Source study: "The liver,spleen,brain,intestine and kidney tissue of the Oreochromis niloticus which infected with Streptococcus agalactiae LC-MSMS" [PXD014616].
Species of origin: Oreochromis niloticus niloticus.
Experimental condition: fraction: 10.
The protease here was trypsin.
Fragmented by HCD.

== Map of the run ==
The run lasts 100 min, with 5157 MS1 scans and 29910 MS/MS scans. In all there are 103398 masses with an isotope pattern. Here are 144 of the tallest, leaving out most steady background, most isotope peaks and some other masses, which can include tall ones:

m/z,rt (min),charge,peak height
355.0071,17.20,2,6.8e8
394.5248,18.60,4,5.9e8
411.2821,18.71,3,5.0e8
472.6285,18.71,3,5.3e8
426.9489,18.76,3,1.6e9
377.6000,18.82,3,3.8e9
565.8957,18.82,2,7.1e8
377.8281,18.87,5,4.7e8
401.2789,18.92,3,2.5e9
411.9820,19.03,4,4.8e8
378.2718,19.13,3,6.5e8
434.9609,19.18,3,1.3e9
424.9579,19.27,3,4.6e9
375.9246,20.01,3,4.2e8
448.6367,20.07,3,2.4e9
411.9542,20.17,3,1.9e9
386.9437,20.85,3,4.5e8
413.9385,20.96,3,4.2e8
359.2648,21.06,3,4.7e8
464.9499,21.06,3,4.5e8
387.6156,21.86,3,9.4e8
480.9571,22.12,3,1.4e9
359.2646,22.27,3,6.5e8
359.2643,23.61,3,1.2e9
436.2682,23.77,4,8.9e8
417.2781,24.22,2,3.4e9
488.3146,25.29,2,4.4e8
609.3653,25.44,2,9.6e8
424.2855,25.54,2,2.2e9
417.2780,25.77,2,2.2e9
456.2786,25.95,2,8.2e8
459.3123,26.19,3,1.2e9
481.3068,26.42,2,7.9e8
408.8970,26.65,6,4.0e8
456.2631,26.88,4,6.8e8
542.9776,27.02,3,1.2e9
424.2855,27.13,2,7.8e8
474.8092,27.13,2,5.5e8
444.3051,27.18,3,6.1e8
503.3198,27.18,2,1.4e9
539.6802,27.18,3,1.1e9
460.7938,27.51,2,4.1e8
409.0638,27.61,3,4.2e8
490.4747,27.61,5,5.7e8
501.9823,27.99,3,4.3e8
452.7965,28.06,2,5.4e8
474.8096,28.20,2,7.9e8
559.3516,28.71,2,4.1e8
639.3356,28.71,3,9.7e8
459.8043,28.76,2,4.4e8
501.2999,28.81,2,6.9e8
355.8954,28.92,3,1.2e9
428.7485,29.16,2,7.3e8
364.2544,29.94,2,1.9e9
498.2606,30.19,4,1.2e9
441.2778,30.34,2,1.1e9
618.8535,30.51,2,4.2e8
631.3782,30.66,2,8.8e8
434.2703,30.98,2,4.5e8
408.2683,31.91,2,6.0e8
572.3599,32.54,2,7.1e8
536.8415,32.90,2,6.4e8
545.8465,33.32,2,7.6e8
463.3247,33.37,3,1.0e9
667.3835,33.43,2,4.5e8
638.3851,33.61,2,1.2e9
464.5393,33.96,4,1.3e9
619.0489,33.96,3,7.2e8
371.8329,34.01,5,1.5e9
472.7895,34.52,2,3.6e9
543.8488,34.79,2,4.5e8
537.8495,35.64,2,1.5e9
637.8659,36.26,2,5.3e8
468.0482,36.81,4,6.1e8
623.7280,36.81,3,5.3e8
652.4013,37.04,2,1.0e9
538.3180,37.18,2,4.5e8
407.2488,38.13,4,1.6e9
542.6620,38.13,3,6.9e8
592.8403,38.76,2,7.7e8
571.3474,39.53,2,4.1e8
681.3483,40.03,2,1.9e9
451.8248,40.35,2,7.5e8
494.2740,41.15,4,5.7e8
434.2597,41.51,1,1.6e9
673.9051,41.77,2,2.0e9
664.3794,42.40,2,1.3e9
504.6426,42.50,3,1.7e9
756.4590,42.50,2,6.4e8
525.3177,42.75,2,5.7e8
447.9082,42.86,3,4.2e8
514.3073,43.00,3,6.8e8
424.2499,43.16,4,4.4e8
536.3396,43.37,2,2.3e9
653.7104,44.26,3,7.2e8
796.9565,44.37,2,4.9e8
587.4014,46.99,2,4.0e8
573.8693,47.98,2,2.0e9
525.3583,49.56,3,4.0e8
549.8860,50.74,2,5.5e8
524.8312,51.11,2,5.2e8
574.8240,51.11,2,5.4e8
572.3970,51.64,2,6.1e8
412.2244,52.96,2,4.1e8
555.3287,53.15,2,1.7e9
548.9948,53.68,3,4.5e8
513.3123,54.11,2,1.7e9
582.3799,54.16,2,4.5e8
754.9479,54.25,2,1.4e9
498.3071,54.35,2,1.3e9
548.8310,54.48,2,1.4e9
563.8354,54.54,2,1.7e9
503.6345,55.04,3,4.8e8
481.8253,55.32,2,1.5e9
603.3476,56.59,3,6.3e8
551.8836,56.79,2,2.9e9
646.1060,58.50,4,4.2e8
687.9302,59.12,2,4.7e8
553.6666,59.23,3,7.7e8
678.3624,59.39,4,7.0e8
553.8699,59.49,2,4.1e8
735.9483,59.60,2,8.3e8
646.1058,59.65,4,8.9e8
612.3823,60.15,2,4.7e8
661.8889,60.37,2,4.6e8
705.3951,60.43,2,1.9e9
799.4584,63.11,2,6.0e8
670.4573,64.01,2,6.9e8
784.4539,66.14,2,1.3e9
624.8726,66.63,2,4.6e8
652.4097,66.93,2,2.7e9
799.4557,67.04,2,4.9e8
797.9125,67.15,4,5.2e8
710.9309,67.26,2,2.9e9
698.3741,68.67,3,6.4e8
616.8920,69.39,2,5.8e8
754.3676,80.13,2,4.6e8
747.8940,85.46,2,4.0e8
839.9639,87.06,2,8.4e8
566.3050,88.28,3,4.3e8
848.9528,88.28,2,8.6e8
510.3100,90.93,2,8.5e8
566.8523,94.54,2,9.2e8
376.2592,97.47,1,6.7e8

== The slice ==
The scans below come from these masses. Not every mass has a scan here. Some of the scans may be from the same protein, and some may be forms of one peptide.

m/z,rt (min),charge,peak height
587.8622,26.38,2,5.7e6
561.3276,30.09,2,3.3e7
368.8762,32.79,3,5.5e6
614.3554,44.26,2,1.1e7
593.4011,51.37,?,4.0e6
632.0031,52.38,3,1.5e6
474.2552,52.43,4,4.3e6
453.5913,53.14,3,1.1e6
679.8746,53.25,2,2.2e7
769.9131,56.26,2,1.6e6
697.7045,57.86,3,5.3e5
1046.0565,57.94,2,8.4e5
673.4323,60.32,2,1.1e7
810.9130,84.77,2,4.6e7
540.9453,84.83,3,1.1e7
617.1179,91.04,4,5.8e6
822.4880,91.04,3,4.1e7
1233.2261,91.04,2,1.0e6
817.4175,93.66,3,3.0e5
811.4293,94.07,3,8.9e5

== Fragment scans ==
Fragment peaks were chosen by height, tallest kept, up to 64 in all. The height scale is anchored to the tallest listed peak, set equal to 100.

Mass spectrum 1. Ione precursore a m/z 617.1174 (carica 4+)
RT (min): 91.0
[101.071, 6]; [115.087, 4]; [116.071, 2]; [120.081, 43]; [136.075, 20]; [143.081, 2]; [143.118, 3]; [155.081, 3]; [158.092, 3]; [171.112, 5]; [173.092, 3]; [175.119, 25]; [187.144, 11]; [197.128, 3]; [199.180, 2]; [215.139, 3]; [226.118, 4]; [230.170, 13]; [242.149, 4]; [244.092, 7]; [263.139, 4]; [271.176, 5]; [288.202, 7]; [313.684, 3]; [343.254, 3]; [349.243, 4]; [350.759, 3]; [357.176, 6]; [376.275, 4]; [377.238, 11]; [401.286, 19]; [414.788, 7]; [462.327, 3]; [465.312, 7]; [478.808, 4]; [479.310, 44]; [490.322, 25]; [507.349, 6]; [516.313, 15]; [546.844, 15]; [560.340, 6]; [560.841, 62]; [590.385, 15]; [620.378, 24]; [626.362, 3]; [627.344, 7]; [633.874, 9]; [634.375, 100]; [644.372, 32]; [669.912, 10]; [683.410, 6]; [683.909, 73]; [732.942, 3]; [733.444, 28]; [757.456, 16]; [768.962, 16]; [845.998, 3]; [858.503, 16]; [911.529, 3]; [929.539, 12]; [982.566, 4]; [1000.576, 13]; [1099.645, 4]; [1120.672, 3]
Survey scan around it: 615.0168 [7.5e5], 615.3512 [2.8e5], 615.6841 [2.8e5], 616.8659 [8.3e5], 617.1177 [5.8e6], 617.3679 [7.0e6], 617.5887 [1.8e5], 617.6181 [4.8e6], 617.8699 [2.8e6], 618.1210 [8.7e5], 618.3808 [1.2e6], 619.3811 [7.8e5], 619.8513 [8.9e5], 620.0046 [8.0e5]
Candidate sequences:
- (tmt)-LK(tmt)QEYFVVAATLQDIIR (0.99)
Marked peaks: b6 2+ 634.375, b7 2+ 683.909, b5 2+ 560.841, b4 2+ 479.310, imm(F) 120.081, y5 644.372, b8 2+ 733.444, y1 175.119, imm(Y) 136.075, y3 401.286, y7 858.503, b9 2+ 768.962, y6 757.456, y4 516.313, tag ion 230.170, y9 1000.576, y8 929.539, TL-CO internal 187.144, y5-NH3 627.344, b3 2+ 414.788, y2 288.202, QD internal 244.092, LQD internal 357.176, imm(Q) 101.071, VA internal 171.112, y2-NH3 271.176, y9-H2O 982.566, LQ internal 242.149, AA-CO internal 115.087, y10 1099.645, TL-H2O internal 197.128, VA-CO internal 143.118, y8-H2O 911.529, AT-H2O internal 155.081, b2 2+ 350.759, TL internal 215.139, AT internal 173.092, y5-H2O 2+ 313.684, y1-NH3 158.092, b11-H2O 2+ 845.998, b1 343.254, y5-H2O 626.362, b5 1120.672, AA internal 143.081

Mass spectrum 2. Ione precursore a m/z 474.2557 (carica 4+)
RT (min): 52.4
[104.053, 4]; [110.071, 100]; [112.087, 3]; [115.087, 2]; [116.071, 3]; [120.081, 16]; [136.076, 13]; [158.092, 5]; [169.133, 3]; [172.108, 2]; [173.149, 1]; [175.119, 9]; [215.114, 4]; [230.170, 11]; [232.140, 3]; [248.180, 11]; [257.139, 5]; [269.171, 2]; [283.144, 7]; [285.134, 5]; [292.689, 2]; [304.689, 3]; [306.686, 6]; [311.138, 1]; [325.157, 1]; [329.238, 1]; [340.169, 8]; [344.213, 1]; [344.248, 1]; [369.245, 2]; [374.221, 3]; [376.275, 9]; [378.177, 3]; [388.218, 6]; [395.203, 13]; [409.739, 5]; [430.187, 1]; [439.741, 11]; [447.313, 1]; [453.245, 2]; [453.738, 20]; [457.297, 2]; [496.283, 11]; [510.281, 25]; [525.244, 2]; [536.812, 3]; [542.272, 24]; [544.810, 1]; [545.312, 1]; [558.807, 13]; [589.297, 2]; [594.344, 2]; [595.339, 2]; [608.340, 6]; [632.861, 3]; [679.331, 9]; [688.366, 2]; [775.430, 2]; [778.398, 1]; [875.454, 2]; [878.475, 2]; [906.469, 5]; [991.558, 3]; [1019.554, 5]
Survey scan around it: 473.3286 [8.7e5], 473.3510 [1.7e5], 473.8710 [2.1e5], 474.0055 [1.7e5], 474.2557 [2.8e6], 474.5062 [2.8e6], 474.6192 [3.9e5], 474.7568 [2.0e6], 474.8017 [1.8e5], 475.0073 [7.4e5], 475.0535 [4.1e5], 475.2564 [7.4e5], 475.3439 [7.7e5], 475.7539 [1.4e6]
Candidate sequences:
- (tmt)-RPEYMLPVHFYGR (0.99)
Marked peaks: imm(H) 110.071, b6 2+ 510.281, y4 542.272, b5 2+ 453.738, imm(F) 120.081, imm(Y) 136.076, b7 2+ 558.807, y3 395.203, tag ion 230.170, y1 175.119, y5 679.331, y5 2+ 340.169, FY-CO internal 283.144, b8 2+ 608.340, b3 2+ 306.686, b4 2+ 388.218, HF internal 285.134, b6 1019.554, HF-CO internal 257.139, y1-NH3 158.092, b5 906.469, imm(M) 104.053, y2-NH3 215.114, y2 232.140, a6 991.558, imm(R-NH3) 112.087, y3-NH3 378.177, b4 775.430, b3-NH3 595.339, a5 878.475, y4-NH3 525.244, y7 875.454, FY internal 311.138, y6 778.398

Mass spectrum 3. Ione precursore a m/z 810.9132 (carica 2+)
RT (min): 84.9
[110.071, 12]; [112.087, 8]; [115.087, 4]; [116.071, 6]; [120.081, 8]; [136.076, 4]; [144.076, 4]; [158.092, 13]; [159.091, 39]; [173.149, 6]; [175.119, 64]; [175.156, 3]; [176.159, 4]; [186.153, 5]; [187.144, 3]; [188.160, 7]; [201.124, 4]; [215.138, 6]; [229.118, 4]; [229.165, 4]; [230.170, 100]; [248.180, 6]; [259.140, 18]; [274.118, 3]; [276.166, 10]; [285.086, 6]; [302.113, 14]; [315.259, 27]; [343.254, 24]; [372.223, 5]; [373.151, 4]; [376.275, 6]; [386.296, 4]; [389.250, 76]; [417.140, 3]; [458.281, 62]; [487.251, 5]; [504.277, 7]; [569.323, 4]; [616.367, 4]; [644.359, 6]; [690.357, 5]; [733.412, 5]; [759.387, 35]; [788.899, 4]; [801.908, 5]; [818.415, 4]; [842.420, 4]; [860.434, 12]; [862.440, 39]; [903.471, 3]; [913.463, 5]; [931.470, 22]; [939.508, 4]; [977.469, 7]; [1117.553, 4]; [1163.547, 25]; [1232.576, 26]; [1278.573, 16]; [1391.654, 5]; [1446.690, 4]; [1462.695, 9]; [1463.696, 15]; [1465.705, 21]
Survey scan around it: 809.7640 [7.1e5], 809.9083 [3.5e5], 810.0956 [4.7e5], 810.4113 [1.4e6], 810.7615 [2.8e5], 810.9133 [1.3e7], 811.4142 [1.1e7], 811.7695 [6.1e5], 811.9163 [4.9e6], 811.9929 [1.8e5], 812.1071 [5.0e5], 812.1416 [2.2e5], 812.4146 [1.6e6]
Candidate sequences:
- (tmt)-IDWDTAWDLTR (0.99)
Marked peaks: tag ion 230.170, y3 389.250, y1 175.119, b2 458.281, imm(W) 159.091, y7 862.440, b4 759.387, a1 315.259, b8 1232.576, y9 1163.547, b1 343.254, b6 931.470, y2-NH3 259.140, y10 1278.573, DW internal 302.113, y1-NH3 158.092, b5 860.434, y2 276.166, imm(R-NH3) 112.087, y4 504.277, y8 977.469, b3 644.359, LT internal 215.138, p-H2O 2+ 801.908, y3-NH3 372.223, b6-H2O 913.463, y4-NH3 487.251, y5 690.357, a3 616.367, b7 1117.553, b5-H2O 842.420, DL internal 229.118, DL-CO internal 201.124, AWD internal 373.151, DW-CO internal 274.118, LT-CO internal 187.144, DWD internal 417.140, a6 903.471

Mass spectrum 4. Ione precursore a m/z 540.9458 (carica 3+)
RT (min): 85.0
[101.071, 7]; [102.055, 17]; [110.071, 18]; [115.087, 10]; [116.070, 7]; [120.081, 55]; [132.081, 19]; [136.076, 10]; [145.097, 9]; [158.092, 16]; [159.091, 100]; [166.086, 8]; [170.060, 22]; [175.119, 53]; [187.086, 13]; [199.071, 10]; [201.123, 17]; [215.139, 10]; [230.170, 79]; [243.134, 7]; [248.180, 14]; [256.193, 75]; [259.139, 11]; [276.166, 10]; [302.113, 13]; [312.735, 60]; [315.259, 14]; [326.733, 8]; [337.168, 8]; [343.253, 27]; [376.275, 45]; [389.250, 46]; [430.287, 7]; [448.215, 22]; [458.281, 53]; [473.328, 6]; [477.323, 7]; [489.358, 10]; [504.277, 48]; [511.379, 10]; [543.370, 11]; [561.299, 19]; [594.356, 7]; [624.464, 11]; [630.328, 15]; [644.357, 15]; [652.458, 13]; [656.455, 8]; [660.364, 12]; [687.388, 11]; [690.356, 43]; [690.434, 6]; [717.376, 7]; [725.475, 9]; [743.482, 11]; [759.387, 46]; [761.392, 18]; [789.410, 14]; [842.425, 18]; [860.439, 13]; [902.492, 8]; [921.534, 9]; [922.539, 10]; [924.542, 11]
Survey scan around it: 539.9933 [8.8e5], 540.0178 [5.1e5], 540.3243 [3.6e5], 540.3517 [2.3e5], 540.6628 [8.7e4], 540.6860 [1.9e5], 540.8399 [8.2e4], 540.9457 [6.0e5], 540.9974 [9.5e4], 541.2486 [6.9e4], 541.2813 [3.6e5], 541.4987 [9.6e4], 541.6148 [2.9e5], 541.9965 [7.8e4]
The same neutral mass as scan 3, at another charge and at about the same time. Recurring here: that scan's b3, b4, b5, y1, y2, y3, y4 and y5.
Candidate sequences:
- (tmt)-IDWDTAWDLTR (0.99)
Marked peaks: imm(W) 159.091, tag ion 230.170, b2 458.281, y1 175.119, y4 504.277, b4 759.387, y3 389.250, y5 690.356, b1 343.253, b5-H2O 842.425, y6 761.392, y1-NH3 158.092, b3 644.357, a1 315.259, b5 860.439, DW internal 302.113, y2-NH3 259.139, LT internal 215.139, y2 276.166, y5-NH3 2+ 337.168, a2 430.287

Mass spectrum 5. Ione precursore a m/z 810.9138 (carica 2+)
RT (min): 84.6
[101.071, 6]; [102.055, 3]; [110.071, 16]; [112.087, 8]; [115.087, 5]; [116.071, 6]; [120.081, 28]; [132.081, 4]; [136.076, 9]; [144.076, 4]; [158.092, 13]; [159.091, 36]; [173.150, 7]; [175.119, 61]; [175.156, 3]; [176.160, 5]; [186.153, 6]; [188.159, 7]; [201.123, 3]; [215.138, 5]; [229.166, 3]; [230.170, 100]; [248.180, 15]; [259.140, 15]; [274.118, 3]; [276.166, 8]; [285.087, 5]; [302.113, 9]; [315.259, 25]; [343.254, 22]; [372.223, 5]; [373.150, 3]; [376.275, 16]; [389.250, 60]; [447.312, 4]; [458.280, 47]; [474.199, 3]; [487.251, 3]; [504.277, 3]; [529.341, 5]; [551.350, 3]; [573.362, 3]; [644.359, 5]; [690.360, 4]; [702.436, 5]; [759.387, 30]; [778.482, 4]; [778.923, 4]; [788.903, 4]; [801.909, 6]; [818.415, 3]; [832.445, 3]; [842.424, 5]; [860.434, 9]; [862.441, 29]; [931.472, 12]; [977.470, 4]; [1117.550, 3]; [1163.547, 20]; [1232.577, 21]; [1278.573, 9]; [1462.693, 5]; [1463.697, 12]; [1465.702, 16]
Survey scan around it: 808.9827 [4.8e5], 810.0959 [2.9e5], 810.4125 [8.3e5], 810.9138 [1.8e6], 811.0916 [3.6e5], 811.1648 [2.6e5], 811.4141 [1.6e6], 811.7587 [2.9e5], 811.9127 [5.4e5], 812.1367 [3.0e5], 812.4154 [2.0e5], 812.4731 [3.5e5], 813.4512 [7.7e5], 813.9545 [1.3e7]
The same precursor as scan 3 and at about the same time. Recurring here: scan 3's y2, y3, y4, y5, y7, y8, y9 and y10.
Candidate sequences:
- (tmt)-IDWDTAWDLTR (0.99)
Marked peaks: tag ion 230.170, y1 175.119, y3 389.250, b2 458.280, imm(W) 159.091, b4 759.387, y7 862.441, a1 315.259, b1 343.254, b8 1232.577, y9 1163.547, y2-NH3 259.140, y1-NH3 158.092, b6 931.472, DW internal 302.113, y10 1278.573, b5 860.434, imm(R-NH3) 112.087, y2 276.166, p-H2O 2+ 801.909, y3-NH3 372.223, b3 644.359, LT internal 215.138, b5-H2O 842.424, y8 977.470, y5 690.360, y4 504.277, AWD internal 373.150, b7 1117.550, y4-NH3 487.251, WDTA internal 474.199, DW-CO internal 274.118

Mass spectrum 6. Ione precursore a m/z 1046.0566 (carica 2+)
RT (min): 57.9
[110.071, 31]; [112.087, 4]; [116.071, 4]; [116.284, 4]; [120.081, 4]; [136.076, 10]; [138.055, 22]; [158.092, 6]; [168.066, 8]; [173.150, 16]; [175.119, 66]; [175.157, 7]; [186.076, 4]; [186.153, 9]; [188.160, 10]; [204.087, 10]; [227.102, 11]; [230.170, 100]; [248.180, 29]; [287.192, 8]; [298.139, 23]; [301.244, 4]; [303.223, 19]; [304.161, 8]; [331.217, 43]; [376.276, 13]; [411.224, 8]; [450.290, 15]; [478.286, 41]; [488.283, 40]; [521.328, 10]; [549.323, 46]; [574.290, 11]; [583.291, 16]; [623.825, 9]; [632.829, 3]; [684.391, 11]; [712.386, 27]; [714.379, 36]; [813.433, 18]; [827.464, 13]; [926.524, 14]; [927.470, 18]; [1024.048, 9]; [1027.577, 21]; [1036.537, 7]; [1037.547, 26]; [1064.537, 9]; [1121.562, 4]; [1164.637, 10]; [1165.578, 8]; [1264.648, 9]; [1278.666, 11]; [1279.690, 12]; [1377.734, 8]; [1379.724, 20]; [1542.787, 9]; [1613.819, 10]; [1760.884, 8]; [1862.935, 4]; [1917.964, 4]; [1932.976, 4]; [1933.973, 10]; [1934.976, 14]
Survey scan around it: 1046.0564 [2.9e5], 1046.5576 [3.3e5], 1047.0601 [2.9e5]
Candidate sequences:
- (tmt)-TFAYTNHTVLPEALER (0.99)
Marked peaks: tag ion 230.170, y1 175.119, b3 549.323, b1 331.217, b2 478.286, y4 488.283, y6 714.379, imm(H) 110.071, b4 712.386, p-NH3 2+ 1037.547, PEA internal 298.139, y9 1027.577, y12 1379.724, a1 303.223, b6 927.470, b5 813.433, b8 2+ 583.291, a2 450.290, y8 926.524, y7 827.464, a4 684.391, b8-H2O 2+ 574.290, PE internal 227.102, y11 1278.666, imm(Y) 136.076, y10 1164.637, a3 521.328, y14 1613.819, b9-H2O 2+ 623.825, y13 1542.787, b9 1264.648, b7 1064.537, y2 304.161, y15 1760.884, LPEA internal 411.224, b10 1377.734, b8 1165.578, a7 1036.537, y1-NH3 158.092, imm(R-NH3) 112.087, imm(F) 120.081, b9 2+ 632.829

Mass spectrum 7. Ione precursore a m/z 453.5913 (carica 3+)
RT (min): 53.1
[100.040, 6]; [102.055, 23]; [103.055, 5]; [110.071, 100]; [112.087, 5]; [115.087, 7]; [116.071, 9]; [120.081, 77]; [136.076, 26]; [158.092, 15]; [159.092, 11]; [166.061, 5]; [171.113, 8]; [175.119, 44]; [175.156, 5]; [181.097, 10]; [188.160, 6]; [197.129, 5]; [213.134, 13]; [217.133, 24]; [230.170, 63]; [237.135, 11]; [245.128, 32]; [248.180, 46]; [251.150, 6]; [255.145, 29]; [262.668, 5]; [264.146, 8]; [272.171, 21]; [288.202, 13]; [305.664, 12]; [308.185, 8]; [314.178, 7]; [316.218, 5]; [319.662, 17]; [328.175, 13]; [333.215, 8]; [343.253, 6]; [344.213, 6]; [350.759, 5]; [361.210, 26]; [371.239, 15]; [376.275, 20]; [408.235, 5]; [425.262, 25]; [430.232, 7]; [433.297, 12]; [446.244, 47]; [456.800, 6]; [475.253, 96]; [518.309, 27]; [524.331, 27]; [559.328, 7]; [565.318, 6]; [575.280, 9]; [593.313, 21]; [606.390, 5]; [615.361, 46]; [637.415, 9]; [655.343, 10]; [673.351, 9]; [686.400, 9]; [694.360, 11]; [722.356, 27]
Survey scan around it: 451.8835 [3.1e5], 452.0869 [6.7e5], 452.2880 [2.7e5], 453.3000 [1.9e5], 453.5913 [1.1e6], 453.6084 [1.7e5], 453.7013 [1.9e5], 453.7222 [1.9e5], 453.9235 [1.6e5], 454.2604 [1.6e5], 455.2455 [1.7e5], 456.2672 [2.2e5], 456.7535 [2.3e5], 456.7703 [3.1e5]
Candidate sequences:
- (tmt)-MNPTAPFVPR (0.90)
Marked peaks: b2 475.253, imm(F) 120.081, tag ion 230.170, y5 615.361, y1 175.119, y2-NH3 255.145, y4 518.309, b1 361.210, y2 272.171, y1-NH3 158.092, y3 371.239, b4-H2O 655.343, b4 673.351, y6 686.400, a1 333.215, y5 2+ 308.185, imm(R-NH3) 112.087

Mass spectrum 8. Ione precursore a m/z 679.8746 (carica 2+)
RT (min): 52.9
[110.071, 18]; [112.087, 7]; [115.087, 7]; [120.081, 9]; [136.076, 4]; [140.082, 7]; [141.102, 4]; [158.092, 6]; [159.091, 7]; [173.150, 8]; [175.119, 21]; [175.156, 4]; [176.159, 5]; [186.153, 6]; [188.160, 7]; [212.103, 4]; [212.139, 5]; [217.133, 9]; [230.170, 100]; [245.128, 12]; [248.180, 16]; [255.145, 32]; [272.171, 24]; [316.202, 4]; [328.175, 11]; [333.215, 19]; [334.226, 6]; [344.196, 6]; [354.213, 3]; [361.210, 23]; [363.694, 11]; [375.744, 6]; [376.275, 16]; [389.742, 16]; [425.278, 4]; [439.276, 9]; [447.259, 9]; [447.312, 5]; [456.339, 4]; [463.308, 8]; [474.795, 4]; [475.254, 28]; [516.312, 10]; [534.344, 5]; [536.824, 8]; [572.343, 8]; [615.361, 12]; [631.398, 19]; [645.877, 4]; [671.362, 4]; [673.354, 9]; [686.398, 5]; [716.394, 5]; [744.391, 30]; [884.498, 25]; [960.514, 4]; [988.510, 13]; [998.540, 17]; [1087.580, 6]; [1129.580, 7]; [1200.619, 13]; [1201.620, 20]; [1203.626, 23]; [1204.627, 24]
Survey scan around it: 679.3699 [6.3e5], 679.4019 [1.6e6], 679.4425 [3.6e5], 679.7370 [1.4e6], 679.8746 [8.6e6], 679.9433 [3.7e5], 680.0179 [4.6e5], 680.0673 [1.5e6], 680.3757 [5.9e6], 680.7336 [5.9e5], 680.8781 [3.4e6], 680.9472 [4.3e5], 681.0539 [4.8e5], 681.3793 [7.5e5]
Same neutral mass as scan 7, at another charge and at about the same time. The peaks in common include that scan's b1, b2, b4, y1, y2, y5 and y6.
Candidate sequences:
- (tmt)-MNPTAPFVPR (0.99)
Marked peaks: tag ion 230.170, y2-NH3 255.145, b5 744.391, b2 475.254, y8 884.498, y2 272.171, b1 361.210, y1 175.119, a1 333.215, y9 998.540, b7 988.510, y5 615.361, imm(F) 120.081, a2 447.259, b4 673.354, imm(R-NH3) 112.087, y1-NH3 158.092, b8 1087.580, PFV internal 344.196, a5 716.394, y6 686.398, p-NH3 2+ 671.362, a7 960.514, y3-NH3 354.213

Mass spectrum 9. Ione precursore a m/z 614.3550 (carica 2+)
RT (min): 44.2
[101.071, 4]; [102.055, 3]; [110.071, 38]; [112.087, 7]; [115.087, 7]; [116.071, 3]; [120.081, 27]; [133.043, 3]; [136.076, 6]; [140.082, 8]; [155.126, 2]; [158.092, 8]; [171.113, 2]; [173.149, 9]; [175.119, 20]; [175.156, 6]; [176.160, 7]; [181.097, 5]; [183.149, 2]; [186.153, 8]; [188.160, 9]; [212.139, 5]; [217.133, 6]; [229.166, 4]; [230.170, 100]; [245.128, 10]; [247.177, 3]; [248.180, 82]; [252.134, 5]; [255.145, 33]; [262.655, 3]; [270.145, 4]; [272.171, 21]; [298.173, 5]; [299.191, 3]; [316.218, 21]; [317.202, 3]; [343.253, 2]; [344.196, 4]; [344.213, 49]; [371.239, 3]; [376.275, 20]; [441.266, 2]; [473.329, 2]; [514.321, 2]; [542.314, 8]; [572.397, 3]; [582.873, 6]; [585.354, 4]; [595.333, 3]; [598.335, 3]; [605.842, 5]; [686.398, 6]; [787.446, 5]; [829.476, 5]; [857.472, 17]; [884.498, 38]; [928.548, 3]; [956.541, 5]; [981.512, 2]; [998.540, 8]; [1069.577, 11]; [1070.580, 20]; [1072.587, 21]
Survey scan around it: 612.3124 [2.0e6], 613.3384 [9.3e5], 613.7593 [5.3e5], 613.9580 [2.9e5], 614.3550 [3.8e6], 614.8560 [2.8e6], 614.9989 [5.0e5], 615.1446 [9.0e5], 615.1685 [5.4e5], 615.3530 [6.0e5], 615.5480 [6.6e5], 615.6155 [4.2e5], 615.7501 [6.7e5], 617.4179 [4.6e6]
Relative to scan 8, the neutral mass is about 131.04 Da lighter. The peaks in common include that scan's y1, y2, y6 and y8. Moved by the same mass: that scan's b2 to 344.213 (b1 here), b4 to 542.314 (b3 here), b7 to 857.472 (b6 here), b8 to 956.541 (b7 here).
Candidate sequences:
- (tmt)-NPTAPFVPR (0.99)
Marked peaks: tag ion 230.170, b1 344.213, y8 884.498, y2-NH3 255.145, imm(F) 120.081, y2 272.171, a1 316.218, y1 175.119, b6 857.472, b3 542.314, y1-NH3 158.092, imm(R-NH3) 112.087, y6 686.398, b7 956.541, p-NH3 2+ 605.842, a6 829.476, PTA-H2O internal 252.134, y7 787.446, PFV internal 344.196, PTA internal 270.145, y3 371.239, a7 928.548, y5-NH3 598.335, a3 514.321, b2 441.266

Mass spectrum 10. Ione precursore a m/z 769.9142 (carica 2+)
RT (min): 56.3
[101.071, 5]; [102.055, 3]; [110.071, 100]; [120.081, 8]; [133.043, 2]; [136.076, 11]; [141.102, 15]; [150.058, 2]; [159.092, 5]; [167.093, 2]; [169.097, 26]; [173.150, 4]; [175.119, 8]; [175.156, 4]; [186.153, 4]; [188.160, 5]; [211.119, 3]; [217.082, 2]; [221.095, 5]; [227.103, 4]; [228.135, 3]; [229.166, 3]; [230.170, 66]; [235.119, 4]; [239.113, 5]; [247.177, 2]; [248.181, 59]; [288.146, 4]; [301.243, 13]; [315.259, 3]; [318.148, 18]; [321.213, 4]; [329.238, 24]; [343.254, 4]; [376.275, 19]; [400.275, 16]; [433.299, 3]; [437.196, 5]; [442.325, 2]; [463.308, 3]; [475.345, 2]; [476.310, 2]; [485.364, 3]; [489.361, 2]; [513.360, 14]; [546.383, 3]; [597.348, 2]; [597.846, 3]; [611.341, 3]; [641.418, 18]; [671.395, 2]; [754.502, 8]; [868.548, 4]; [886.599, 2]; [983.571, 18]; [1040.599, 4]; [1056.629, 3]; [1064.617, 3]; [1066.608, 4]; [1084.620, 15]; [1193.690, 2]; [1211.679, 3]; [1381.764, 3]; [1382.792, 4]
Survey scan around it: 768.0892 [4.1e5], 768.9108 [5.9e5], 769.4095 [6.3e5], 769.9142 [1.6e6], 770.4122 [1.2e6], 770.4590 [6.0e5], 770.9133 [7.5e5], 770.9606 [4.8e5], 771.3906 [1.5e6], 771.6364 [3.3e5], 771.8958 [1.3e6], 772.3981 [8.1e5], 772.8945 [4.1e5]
Candidate sequences:
- (tmt)-VAIQLNDTHPAM (0.99)
Marked peaks: imm(H) 110.071, tag ion 230.170, PA internal 169.097, b1 329.238, b4 641.418, y3 318.148, b7 983.571, b2 400.275, PA-CO internal 141.102, b8 1084.620, b3 513.360, a1 301.243, b5 754.502, imm(Q) 101.071, y2 221.095, TH internal 239.113, y4-H2O 437.196, b6 868.548, b8-H2O 1066.608, HP internal 235.119, b9 2+ 611.341, a3 485.364, a8 1056.629, TH-CO internal 211.119, LN internal 228.135, DT internal 217.082, y1 150.058

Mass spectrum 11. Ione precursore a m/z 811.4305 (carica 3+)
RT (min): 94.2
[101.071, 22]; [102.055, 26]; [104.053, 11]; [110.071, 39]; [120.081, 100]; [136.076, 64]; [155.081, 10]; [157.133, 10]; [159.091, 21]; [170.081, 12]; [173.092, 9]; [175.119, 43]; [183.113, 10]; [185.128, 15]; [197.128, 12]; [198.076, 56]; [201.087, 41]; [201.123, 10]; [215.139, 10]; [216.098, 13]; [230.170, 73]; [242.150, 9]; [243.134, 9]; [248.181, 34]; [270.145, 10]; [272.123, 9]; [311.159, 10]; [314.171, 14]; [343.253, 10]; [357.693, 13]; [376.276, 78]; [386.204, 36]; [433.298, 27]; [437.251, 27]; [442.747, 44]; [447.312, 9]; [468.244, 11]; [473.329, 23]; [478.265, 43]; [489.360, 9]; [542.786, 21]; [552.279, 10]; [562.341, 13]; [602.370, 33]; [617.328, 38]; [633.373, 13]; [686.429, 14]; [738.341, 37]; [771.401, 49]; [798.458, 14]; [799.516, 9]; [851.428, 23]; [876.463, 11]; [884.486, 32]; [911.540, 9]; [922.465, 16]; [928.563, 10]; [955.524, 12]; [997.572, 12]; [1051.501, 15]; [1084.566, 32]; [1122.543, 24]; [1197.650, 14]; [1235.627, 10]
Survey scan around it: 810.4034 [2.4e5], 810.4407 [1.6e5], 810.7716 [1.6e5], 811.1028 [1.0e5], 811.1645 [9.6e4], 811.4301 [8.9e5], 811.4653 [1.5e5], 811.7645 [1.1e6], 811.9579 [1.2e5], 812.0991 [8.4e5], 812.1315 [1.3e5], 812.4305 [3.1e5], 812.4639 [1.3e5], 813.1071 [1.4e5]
Candidate sequences:
- (tmt)-LC(cam)NPGLAELIAEAIGEDYVR (0.99)
Marked peaks: tag ion 230.170, imm(Y) 136.076, b5 771.401, y1 175.119, b3 617.328, y6 738.341, b6 884.486, b8 1084.566, y3 437.251, imm(E) 102.055, y10 1122.543, y7 851.428, y8 922.465, y9 1051.501, b9 1197.650, LAE internal 314.171, b7 955.524, PGLAE internal 468.244, b1 343.253, y11 1235.627, y4 552.279, GLA internal 242.150, AEA internal 272.123

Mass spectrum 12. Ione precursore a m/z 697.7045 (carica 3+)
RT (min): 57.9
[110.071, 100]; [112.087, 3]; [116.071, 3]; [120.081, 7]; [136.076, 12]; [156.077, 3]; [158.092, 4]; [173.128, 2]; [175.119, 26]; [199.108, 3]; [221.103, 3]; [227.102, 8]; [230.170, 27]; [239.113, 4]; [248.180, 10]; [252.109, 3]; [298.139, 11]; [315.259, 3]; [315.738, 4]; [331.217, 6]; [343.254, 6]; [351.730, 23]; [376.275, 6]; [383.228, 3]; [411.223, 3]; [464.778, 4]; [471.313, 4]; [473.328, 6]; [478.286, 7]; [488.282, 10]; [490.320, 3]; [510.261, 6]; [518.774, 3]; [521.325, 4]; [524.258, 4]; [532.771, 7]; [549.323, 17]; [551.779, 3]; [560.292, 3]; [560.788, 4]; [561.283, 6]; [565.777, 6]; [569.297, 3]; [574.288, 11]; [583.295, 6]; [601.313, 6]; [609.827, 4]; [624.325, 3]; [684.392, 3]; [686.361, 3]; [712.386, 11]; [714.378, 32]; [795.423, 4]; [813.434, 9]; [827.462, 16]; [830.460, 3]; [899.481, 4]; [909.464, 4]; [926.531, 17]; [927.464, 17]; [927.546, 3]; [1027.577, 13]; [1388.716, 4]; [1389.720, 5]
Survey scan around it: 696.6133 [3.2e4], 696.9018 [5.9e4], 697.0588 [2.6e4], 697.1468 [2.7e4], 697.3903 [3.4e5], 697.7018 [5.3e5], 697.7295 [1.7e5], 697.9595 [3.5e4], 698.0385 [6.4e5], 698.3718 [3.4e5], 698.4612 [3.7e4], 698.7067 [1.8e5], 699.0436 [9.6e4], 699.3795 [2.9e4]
The same neutral mass as scan 6, in a different charge state and at about the same time. Shared peaks include scan 6's b5, b8 2+, y1, y4, y6, y7, y8 and y9.
Candidate sequences:
- (tmt)-TFAYTNHTVLPEALER (0.99)
Marked peaks: imm(H) 110.071, y6 714.378, tag ion 230.170, y1 175.119, b3 549.323, y8 926.531, y7 827.462, y9 1027.577, imm(Y) 136.076, PEA internal 298.139, b4 712.386, b8-H2O 2+ 574.288, y4 488.282, b5 813.434, PE internal 227.102, b7 2+ 532.771, b2 478.286, imm(F) 120.081, b1 331.217, b8 2+ 583.295, b5-H2O 795.423, HT internal 239.113, b7-NH3 2+ 524.258, y1-NH3 158.092, b6-H2O 909.464, a3 521.325, LPEA internal 411.223, HT-H2O internal 221.103, a4 684.392, NH internal 252.109, PE-CO internal 199.108, imm(R-NH3) 112.087

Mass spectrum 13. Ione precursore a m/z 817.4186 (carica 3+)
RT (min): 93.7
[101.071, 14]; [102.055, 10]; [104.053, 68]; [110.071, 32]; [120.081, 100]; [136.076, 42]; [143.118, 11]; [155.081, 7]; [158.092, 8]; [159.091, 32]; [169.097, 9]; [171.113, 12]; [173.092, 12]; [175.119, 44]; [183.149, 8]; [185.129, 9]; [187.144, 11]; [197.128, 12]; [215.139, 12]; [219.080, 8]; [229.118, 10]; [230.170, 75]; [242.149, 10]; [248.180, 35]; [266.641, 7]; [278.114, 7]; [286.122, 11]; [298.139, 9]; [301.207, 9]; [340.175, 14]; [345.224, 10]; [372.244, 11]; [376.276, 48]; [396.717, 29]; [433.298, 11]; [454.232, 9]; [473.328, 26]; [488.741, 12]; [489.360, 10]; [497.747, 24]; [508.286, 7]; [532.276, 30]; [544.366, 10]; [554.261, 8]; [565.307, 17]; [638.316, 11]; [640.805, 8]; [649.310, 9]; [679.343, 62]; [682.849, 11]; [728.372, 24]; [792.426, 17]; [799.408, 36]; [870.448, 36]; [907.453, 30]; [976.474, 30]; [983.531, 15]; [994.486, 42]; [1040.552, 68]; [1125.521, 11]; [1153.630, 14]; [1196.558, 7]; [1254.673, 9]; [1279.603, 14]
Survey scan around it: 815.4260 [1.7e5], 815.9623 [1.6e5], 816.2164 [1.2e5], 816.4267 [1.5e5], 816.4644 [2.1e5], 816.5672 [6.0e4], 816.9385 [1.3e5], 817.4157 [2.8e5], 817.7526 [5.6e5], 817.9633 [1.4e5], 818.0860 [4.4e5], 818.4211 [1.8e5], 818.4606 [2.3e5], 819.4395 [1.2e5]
Candidate sequences:
- (tmt)-AAC(cam)FLDSMATLGLAAYGYGIR (0.99)
Marked peaks: imm(F) 120.081, tag ion 230.170, y10 1040.552, imm(M) 104.053, b4 679.343, y1 175.119, b7 994.486, imm(Y) 136.076, y7 799.408, y8 870.448, b6 907.453, b3 532.276, b7-H2O 976.474, y6 728.372, b5 792.426, y5 565.307, y9 983.531, b10-H2O 1279.603, y11 1153.630, LG internal 171.113, TL internal 215.139, TL-H2O internal 197.128, AT internal 173.092, b2 372.244, LG-CO internal 143.118, TL-CO internal 187.144, b8 1125.521, y3 345.224, GLA internal 242.149, LD internal 229.118, y12 1254.673, LA internal 185.129, b1 301.207, y1-NH3 158.092, SM internal 219.080, GYG internal 278.114, AT-H2O internal 155.081, y4 508.286, b9 1196.558

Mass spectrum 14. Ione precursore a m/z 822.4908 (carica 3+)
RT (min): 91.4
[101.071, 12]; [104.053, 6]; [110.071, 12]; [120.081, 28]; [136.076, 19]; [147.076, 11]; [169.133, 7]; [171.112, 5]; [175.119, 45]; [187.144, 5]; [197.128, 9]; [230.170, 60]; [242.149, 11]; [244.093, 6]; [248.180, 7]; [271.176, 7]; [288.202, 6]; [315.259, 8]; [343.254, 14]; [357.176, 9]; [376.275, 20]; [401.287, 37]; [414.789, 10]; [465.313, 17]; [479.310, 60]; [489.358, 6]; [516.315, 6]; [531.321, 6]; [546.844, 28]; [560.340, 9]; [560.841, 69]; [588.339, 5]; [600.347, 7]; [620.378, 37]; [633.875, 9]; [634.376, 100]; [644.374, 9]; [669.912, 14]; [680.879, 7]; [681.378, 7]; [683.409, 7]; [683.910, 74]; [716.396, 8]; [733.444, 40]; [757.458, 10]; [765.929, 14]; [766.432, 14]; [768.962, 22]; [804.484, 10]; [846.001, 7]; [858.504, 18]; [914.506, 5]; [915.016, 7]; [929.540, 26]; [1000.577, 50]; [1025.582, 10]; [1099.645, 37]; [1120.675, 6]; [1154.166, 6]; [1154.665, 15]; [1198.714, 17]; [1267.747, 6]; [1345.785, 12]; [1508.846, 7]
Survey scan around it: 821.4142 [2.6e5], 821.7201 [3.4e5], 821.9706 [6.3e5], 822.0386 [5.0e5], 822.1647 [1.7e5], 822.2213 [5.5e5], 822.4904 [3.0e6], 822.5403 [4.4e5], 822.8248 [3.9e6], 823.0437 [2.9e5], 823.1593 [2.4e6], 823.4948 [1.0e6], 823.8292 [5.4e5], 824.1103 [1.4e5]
Same neutral mass as scan 1, at another charge and at about the same time. Shared peaks include scan 1's y3, y4, y5, y6, y7, y8, y9 and y10.
Candidate sequences:
- (tmt)-LK(tmt)QEYFVVAATLQDIIR (0.99)
Marked peaks: b6 2+ 634.376, b7 2+ 683.910, b5 2+ 560.841, b4 2+ 479.310, tag ion 230.170, y9 1000.577, y1 175.119, b8 2+ 733.444, y10 1099.645, y3 401.287, imm(F) 120.081, y8 929.540, b9 2+ 768.962, imm(Y) 136.076, y7 858.504, y11 1198.714, b1 343.254, y12 1345.785, imm(Q) 101.071, LQ internal 242.149, b10 2+ 804.484, y6 757.458, b3 2+ 414.789, LQD internal 357.176, y5 644.374, a1 315.259, b11-H2O 2+ 846.001, y13 1508.846, y2-NH3 271.176, b5 1120.675, y2 288.202, QD internal 244.093, b6 1267.747, y4 516.315, VA internal 171.112

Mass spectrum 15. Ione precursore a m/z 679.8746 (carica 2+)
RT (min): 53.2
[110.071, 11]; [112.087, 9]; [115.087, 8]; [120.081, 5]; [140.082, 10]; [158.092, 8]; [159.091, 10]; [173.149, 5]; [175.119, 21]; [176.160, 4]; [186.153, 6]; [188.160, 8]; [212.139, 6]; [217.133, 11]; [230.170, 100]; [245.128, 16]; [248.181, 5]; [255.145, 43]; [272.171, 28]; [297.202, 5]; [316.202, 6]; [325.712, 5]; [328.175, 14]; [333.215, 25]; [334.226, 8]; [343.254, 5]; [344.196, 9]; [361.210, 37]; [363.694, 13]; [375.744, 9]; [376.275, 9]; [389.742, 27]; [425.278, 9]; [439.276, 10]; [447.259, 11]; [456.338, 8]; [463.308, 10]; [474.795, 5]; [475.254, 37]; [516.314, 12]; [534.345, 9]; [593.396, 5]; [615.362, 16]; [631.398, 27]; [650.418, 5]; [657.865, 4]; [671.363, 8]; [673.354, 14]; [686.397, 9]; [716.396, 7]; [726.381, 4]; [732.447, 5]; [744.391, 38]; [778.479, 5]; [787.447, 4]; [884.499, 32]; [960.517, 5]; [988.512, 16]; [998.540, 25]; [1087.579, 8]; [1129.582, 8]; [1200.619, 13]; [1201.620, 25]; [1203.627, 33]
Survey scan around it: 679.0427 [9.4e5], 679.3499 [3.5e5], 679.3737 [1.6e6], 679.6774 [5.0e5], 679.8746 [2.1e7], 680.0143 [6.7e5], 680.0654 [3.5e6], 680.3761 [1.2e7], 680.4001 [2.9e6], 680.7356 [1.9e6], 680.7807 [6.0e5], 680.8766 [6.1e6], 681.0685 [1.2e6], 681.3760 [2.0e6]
The same precursor as scan 8 and at about the same time. Recurring here: that scan's b7, b8, y1, y2, y5, y6, y8 and y9.
Candidate sequences:
- (tmt)-MNPTAPFVPR (0.99)
Marked peaks: tag ion 230.170, y2-NH3 255.145, b5 744.391, b1 361.210, b2 475.254, y8 884.499, y2 272.171, y9 998.540, a1 333.215, y1 175.119, y5 615.362, b7 988.512, PF internal 245.128, b4 673.354, a2 447.259, PF-CO internal 217.133, imm(R-NH3) 112.087, PFV internal 344.196, y6 686.397, y1-NH3 158.092, b8 1087.579, p-NH3 2+ 671.363, a5 716.396, imm(F) 120.081, a7 960.517, b5-H2O 726.381, y7 787.447
Likely also present: (tmt)-LLHGQVATAWTPASK(tmt), 3+, precursor 680.07. Ions: y1 376.275, b2 456.338, y2 463.308, y3 534.345, b3 593.396, y4 631.398, b4 650.418, y5 732.447, b5 778.479

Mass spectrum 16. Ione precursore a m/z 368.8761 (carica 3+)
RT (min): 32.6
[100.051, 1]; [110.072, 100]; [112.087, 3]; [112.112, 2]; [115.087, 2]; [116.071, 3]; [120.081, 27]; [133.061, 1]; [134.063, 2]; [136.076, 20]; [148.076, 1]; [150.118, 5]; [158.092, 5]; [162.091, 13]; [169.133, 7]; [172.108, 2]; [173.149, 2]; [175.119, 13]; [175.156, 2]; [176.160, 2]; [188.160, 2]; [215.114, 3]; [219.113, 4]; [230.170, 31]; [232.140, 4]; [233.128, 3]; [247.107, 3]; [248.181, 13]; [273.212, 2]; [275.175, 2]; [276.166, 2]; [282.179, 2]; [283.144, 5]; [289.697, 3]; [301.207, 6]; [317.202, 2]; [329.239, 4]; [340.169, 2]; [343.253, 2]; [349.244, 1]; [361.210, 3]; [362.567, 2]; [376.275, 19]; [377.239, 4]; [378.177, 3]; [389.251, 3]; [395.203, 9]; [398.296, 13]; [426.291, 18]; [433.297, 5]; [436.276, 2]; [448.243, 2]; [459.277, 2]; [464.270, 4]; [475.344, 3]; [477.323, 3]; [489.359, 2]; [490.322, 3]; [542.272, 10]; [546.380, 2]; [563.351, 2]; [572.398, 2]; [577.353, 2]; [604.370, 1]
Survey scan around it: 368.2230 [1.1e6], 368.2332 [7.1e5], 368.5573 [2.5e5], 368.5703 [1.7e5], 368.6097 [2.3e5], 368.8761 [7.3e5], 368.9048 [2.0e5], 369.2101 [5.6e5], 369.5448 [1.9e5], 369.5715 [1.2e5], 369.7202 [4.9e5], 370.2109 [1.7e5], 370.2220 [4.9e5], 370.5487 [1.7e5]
Against scan 2, this peptide measures about 789.39 Da lighter. Shared peaks include scan 2's y1, y2, y3, y4 and y5 2+.
Candidate sequences:
- (tmt)-PVHFYGR (0.95)
Marked peaks: imm(H) 110.072, tag ion 230.170, imm(F) 120.081, imm(Y) 136.076, b2 426.291, y1 175.119, a2 398.296, y4 542.272, y3 395.203, y1-NH3 158.092, y2 232.140, imm(R-NH3) 112.087, y2-NH3 215.114, y3-NH3 378.177, b3 563.351, b3 2+ 282.179, y5 2+ 340.169

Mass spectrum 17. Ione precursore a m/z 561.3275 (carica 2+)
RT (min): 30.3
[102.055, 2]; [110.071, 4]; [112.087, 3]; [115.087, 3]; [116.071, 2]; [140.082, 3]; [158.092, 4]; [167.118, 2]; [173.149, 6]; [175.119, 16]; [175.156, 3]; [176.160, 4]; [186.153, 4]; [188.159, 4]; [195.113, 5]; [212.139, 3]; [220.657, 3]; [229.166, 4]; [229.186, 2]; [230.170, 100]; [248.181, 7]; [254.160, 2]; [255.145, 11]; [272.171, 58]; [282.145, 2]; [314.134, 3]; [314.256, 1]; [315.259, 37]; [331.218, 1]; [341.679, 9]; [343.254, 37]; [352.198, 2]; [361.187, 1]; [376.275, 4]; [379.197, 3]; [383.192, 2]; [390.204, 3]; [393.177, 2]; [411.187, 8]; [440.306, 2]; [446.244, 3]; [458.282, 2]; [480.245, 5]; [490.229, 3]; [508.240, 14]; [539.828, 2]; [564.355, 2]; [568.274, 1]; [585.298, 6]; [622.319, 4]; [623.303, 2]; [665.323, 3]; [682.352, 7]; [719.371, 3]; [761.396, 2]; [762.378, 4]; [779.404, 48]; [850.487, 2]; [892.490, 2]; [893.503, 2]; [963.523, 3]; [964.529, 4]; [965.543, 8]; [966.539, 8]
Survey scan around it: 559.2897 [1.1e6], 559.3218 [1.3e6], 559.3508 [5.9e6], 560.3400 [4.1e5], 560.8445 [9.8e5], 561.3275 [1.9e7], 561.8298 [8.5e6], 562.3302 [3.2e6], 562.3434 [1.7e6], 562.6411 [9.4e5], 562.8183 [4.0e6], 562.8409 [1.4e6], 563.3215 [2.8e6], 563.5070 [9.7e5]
Candidate sequences:
- (tmt)-IPPPSEPR (0.98)
Marked peaks: tag ion 230.170, y2 272.171, y7 779.404, a1 315.259, b1 343.254, y1 175.119, PPPSE internal 508.240, y2-NH3 255.145, y6 2+ 341.679, PPSE internal 411.187, y6 682.352, y5 585.298, PP internal 195.113, y7-NH3 762.378, y1-NH3 158.092, y6-NH3 665.323, PSE internal 314.134, PPPS internal 379.197, y7 2+ 390.204, imm(R-NH3) 112.087, b2 440.306, PP-CO internal 167.118, y2-H2O 254.160, PPS internal 282.145, y7-H2O 761.396, b6 850.487, imm(E) 102.055, y5-NH3 568.274

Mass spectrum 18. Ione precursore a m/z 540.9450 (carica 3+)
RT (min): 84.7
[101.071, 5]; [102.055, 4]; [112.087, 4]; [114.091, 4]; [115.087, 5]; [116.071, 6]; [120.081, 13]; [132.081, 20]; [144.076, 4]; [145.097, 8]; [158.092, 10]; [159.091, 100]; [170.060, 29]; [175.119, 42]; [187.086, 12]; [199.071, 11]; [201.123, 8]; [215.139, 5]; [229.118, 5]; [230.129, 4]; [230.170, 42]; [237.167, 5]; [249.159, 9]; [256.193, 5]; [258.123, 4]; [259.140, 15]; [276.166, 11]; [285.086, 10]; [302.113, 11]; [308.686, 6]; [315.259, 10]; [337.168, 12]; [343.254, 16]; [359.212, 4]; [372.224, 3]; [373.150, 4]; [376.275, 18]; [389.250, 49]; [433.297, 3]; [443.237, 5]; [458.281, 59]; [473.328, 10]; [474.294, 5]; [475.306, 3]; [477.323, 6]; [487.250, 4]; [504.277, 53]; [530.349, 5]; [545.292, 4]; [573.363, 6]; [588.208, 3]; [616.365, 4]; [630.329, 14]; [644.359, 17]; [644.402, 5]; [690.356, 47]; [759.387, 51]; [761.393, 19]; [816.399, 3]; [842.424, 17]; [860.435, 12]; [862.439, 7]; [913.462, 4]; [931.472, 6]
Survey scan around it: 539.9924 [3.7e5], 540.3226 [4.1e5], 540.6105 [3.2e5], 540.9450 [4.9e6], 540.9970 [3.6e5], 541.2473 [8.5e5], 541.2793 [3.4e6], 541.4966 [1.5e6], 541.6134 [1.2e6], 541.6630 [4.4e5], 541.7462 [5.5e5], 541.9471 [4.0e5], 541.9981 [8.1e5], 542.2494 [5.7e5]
The same neutral mass as scan 5, in a different charge state and at about the same time. Shared peaks include that scan's b5, b6, y1, y2, y3, y4, y5 and y7.
Candidate sequences:
- (tmt)-IDWDTAWDLTR (0.99)
Marked peaks: imm(W) 159.091, b2 458.281, y4 504.277, b4 759.387, y3 389.250, y5 690.356, y1 175.119, tag ion 230.170, y6 761.393, b3 644.359, b5-H2O 842.424, b1 343.254, y2-NH3 259.140, b5 860.435, y5-NH3 2+ 337.168, DW internal 302.113, y2 276.166, a1 315.259, y1-NH3 158.092, DL-CO internal 201.123, y7 862.439, b6 931.472, LT internal 215.139, DL internal 229.118, imm(R-NH3) 112.087, y4-NH3 487.250, a3 616.365, b6-H2O 913.462, AWD internal 373.150, AW-CO internal 230.129, AW internal 258.123, y3-NH3 372.224

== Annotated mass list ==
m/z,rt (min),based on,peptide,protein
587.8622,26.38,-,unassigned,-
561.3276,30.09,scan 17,(tmt)-IPPPSEPR,PYGL
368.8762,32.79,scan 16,(tmt)-PVHFYGR,PYGL
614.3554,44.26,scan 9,(tmt)-NPTAPFVPR,PYGL
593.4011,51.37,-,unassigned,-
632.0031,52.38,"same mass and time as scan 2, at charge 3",(tmt)-RPEYMLPVHFYGR,PYGL
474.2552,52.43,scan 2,(tmt)-RPEYMLPVHFYGR,PYGL
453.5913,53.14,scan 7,(tmt)-MNPTAPFVPR,PYGL
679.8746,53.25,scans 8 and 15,(tmt)-MNPTAPFVPR,PYGL
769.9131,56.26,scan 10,(tmt)-VAIQLNDTHPAM,PYGL
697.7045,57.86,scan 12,(tmt)-TFAYTNHTVLPEALER,PYGL
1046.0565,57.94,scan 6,(tmt)-TFAYTNHTVLPEALER,PYGL
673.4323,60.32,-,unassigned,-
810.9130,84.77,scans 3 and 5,(tmt)-IDWDTAWDLTR,PYGL
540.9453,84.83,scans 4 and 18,(tmt)-IDWDTAWDLTR,PYGL
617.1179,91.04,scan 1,(tmt)-LK(tmt)QEYFVVAATLQDIIR,PYGL
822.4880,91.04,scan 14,(tmt)-LK(tmt)QEYFVVAATLQDIIR,PYGL
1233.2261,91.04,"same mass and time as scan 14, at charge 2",(tmt)-LK(tmt)QEYFVVAATLQDIIR,PYGL
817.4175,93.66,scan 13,(tmt)-AAC(cam)FLDSMATLGLAAYGYGIR,PYGL
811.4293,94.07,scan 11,(tmt)-LC(cam)NPGLAELIAEAIGEDYVR,PYGL

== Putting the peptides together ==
- Scans 1, 2, 3, 4, 5, 6, 7, 8, 9, 10, 11, 12, 13, 14, 15, 16, 17 and 18: 11 peptides of Alpha-1,4 glucan phosphorylase (PYGL, A0A669BSK7). These scans cover residues 141-161, 194-206, 294-310, 332-343, 358-368, 370-385, 493-512, 591-600 and 833-840 of its 869 residues.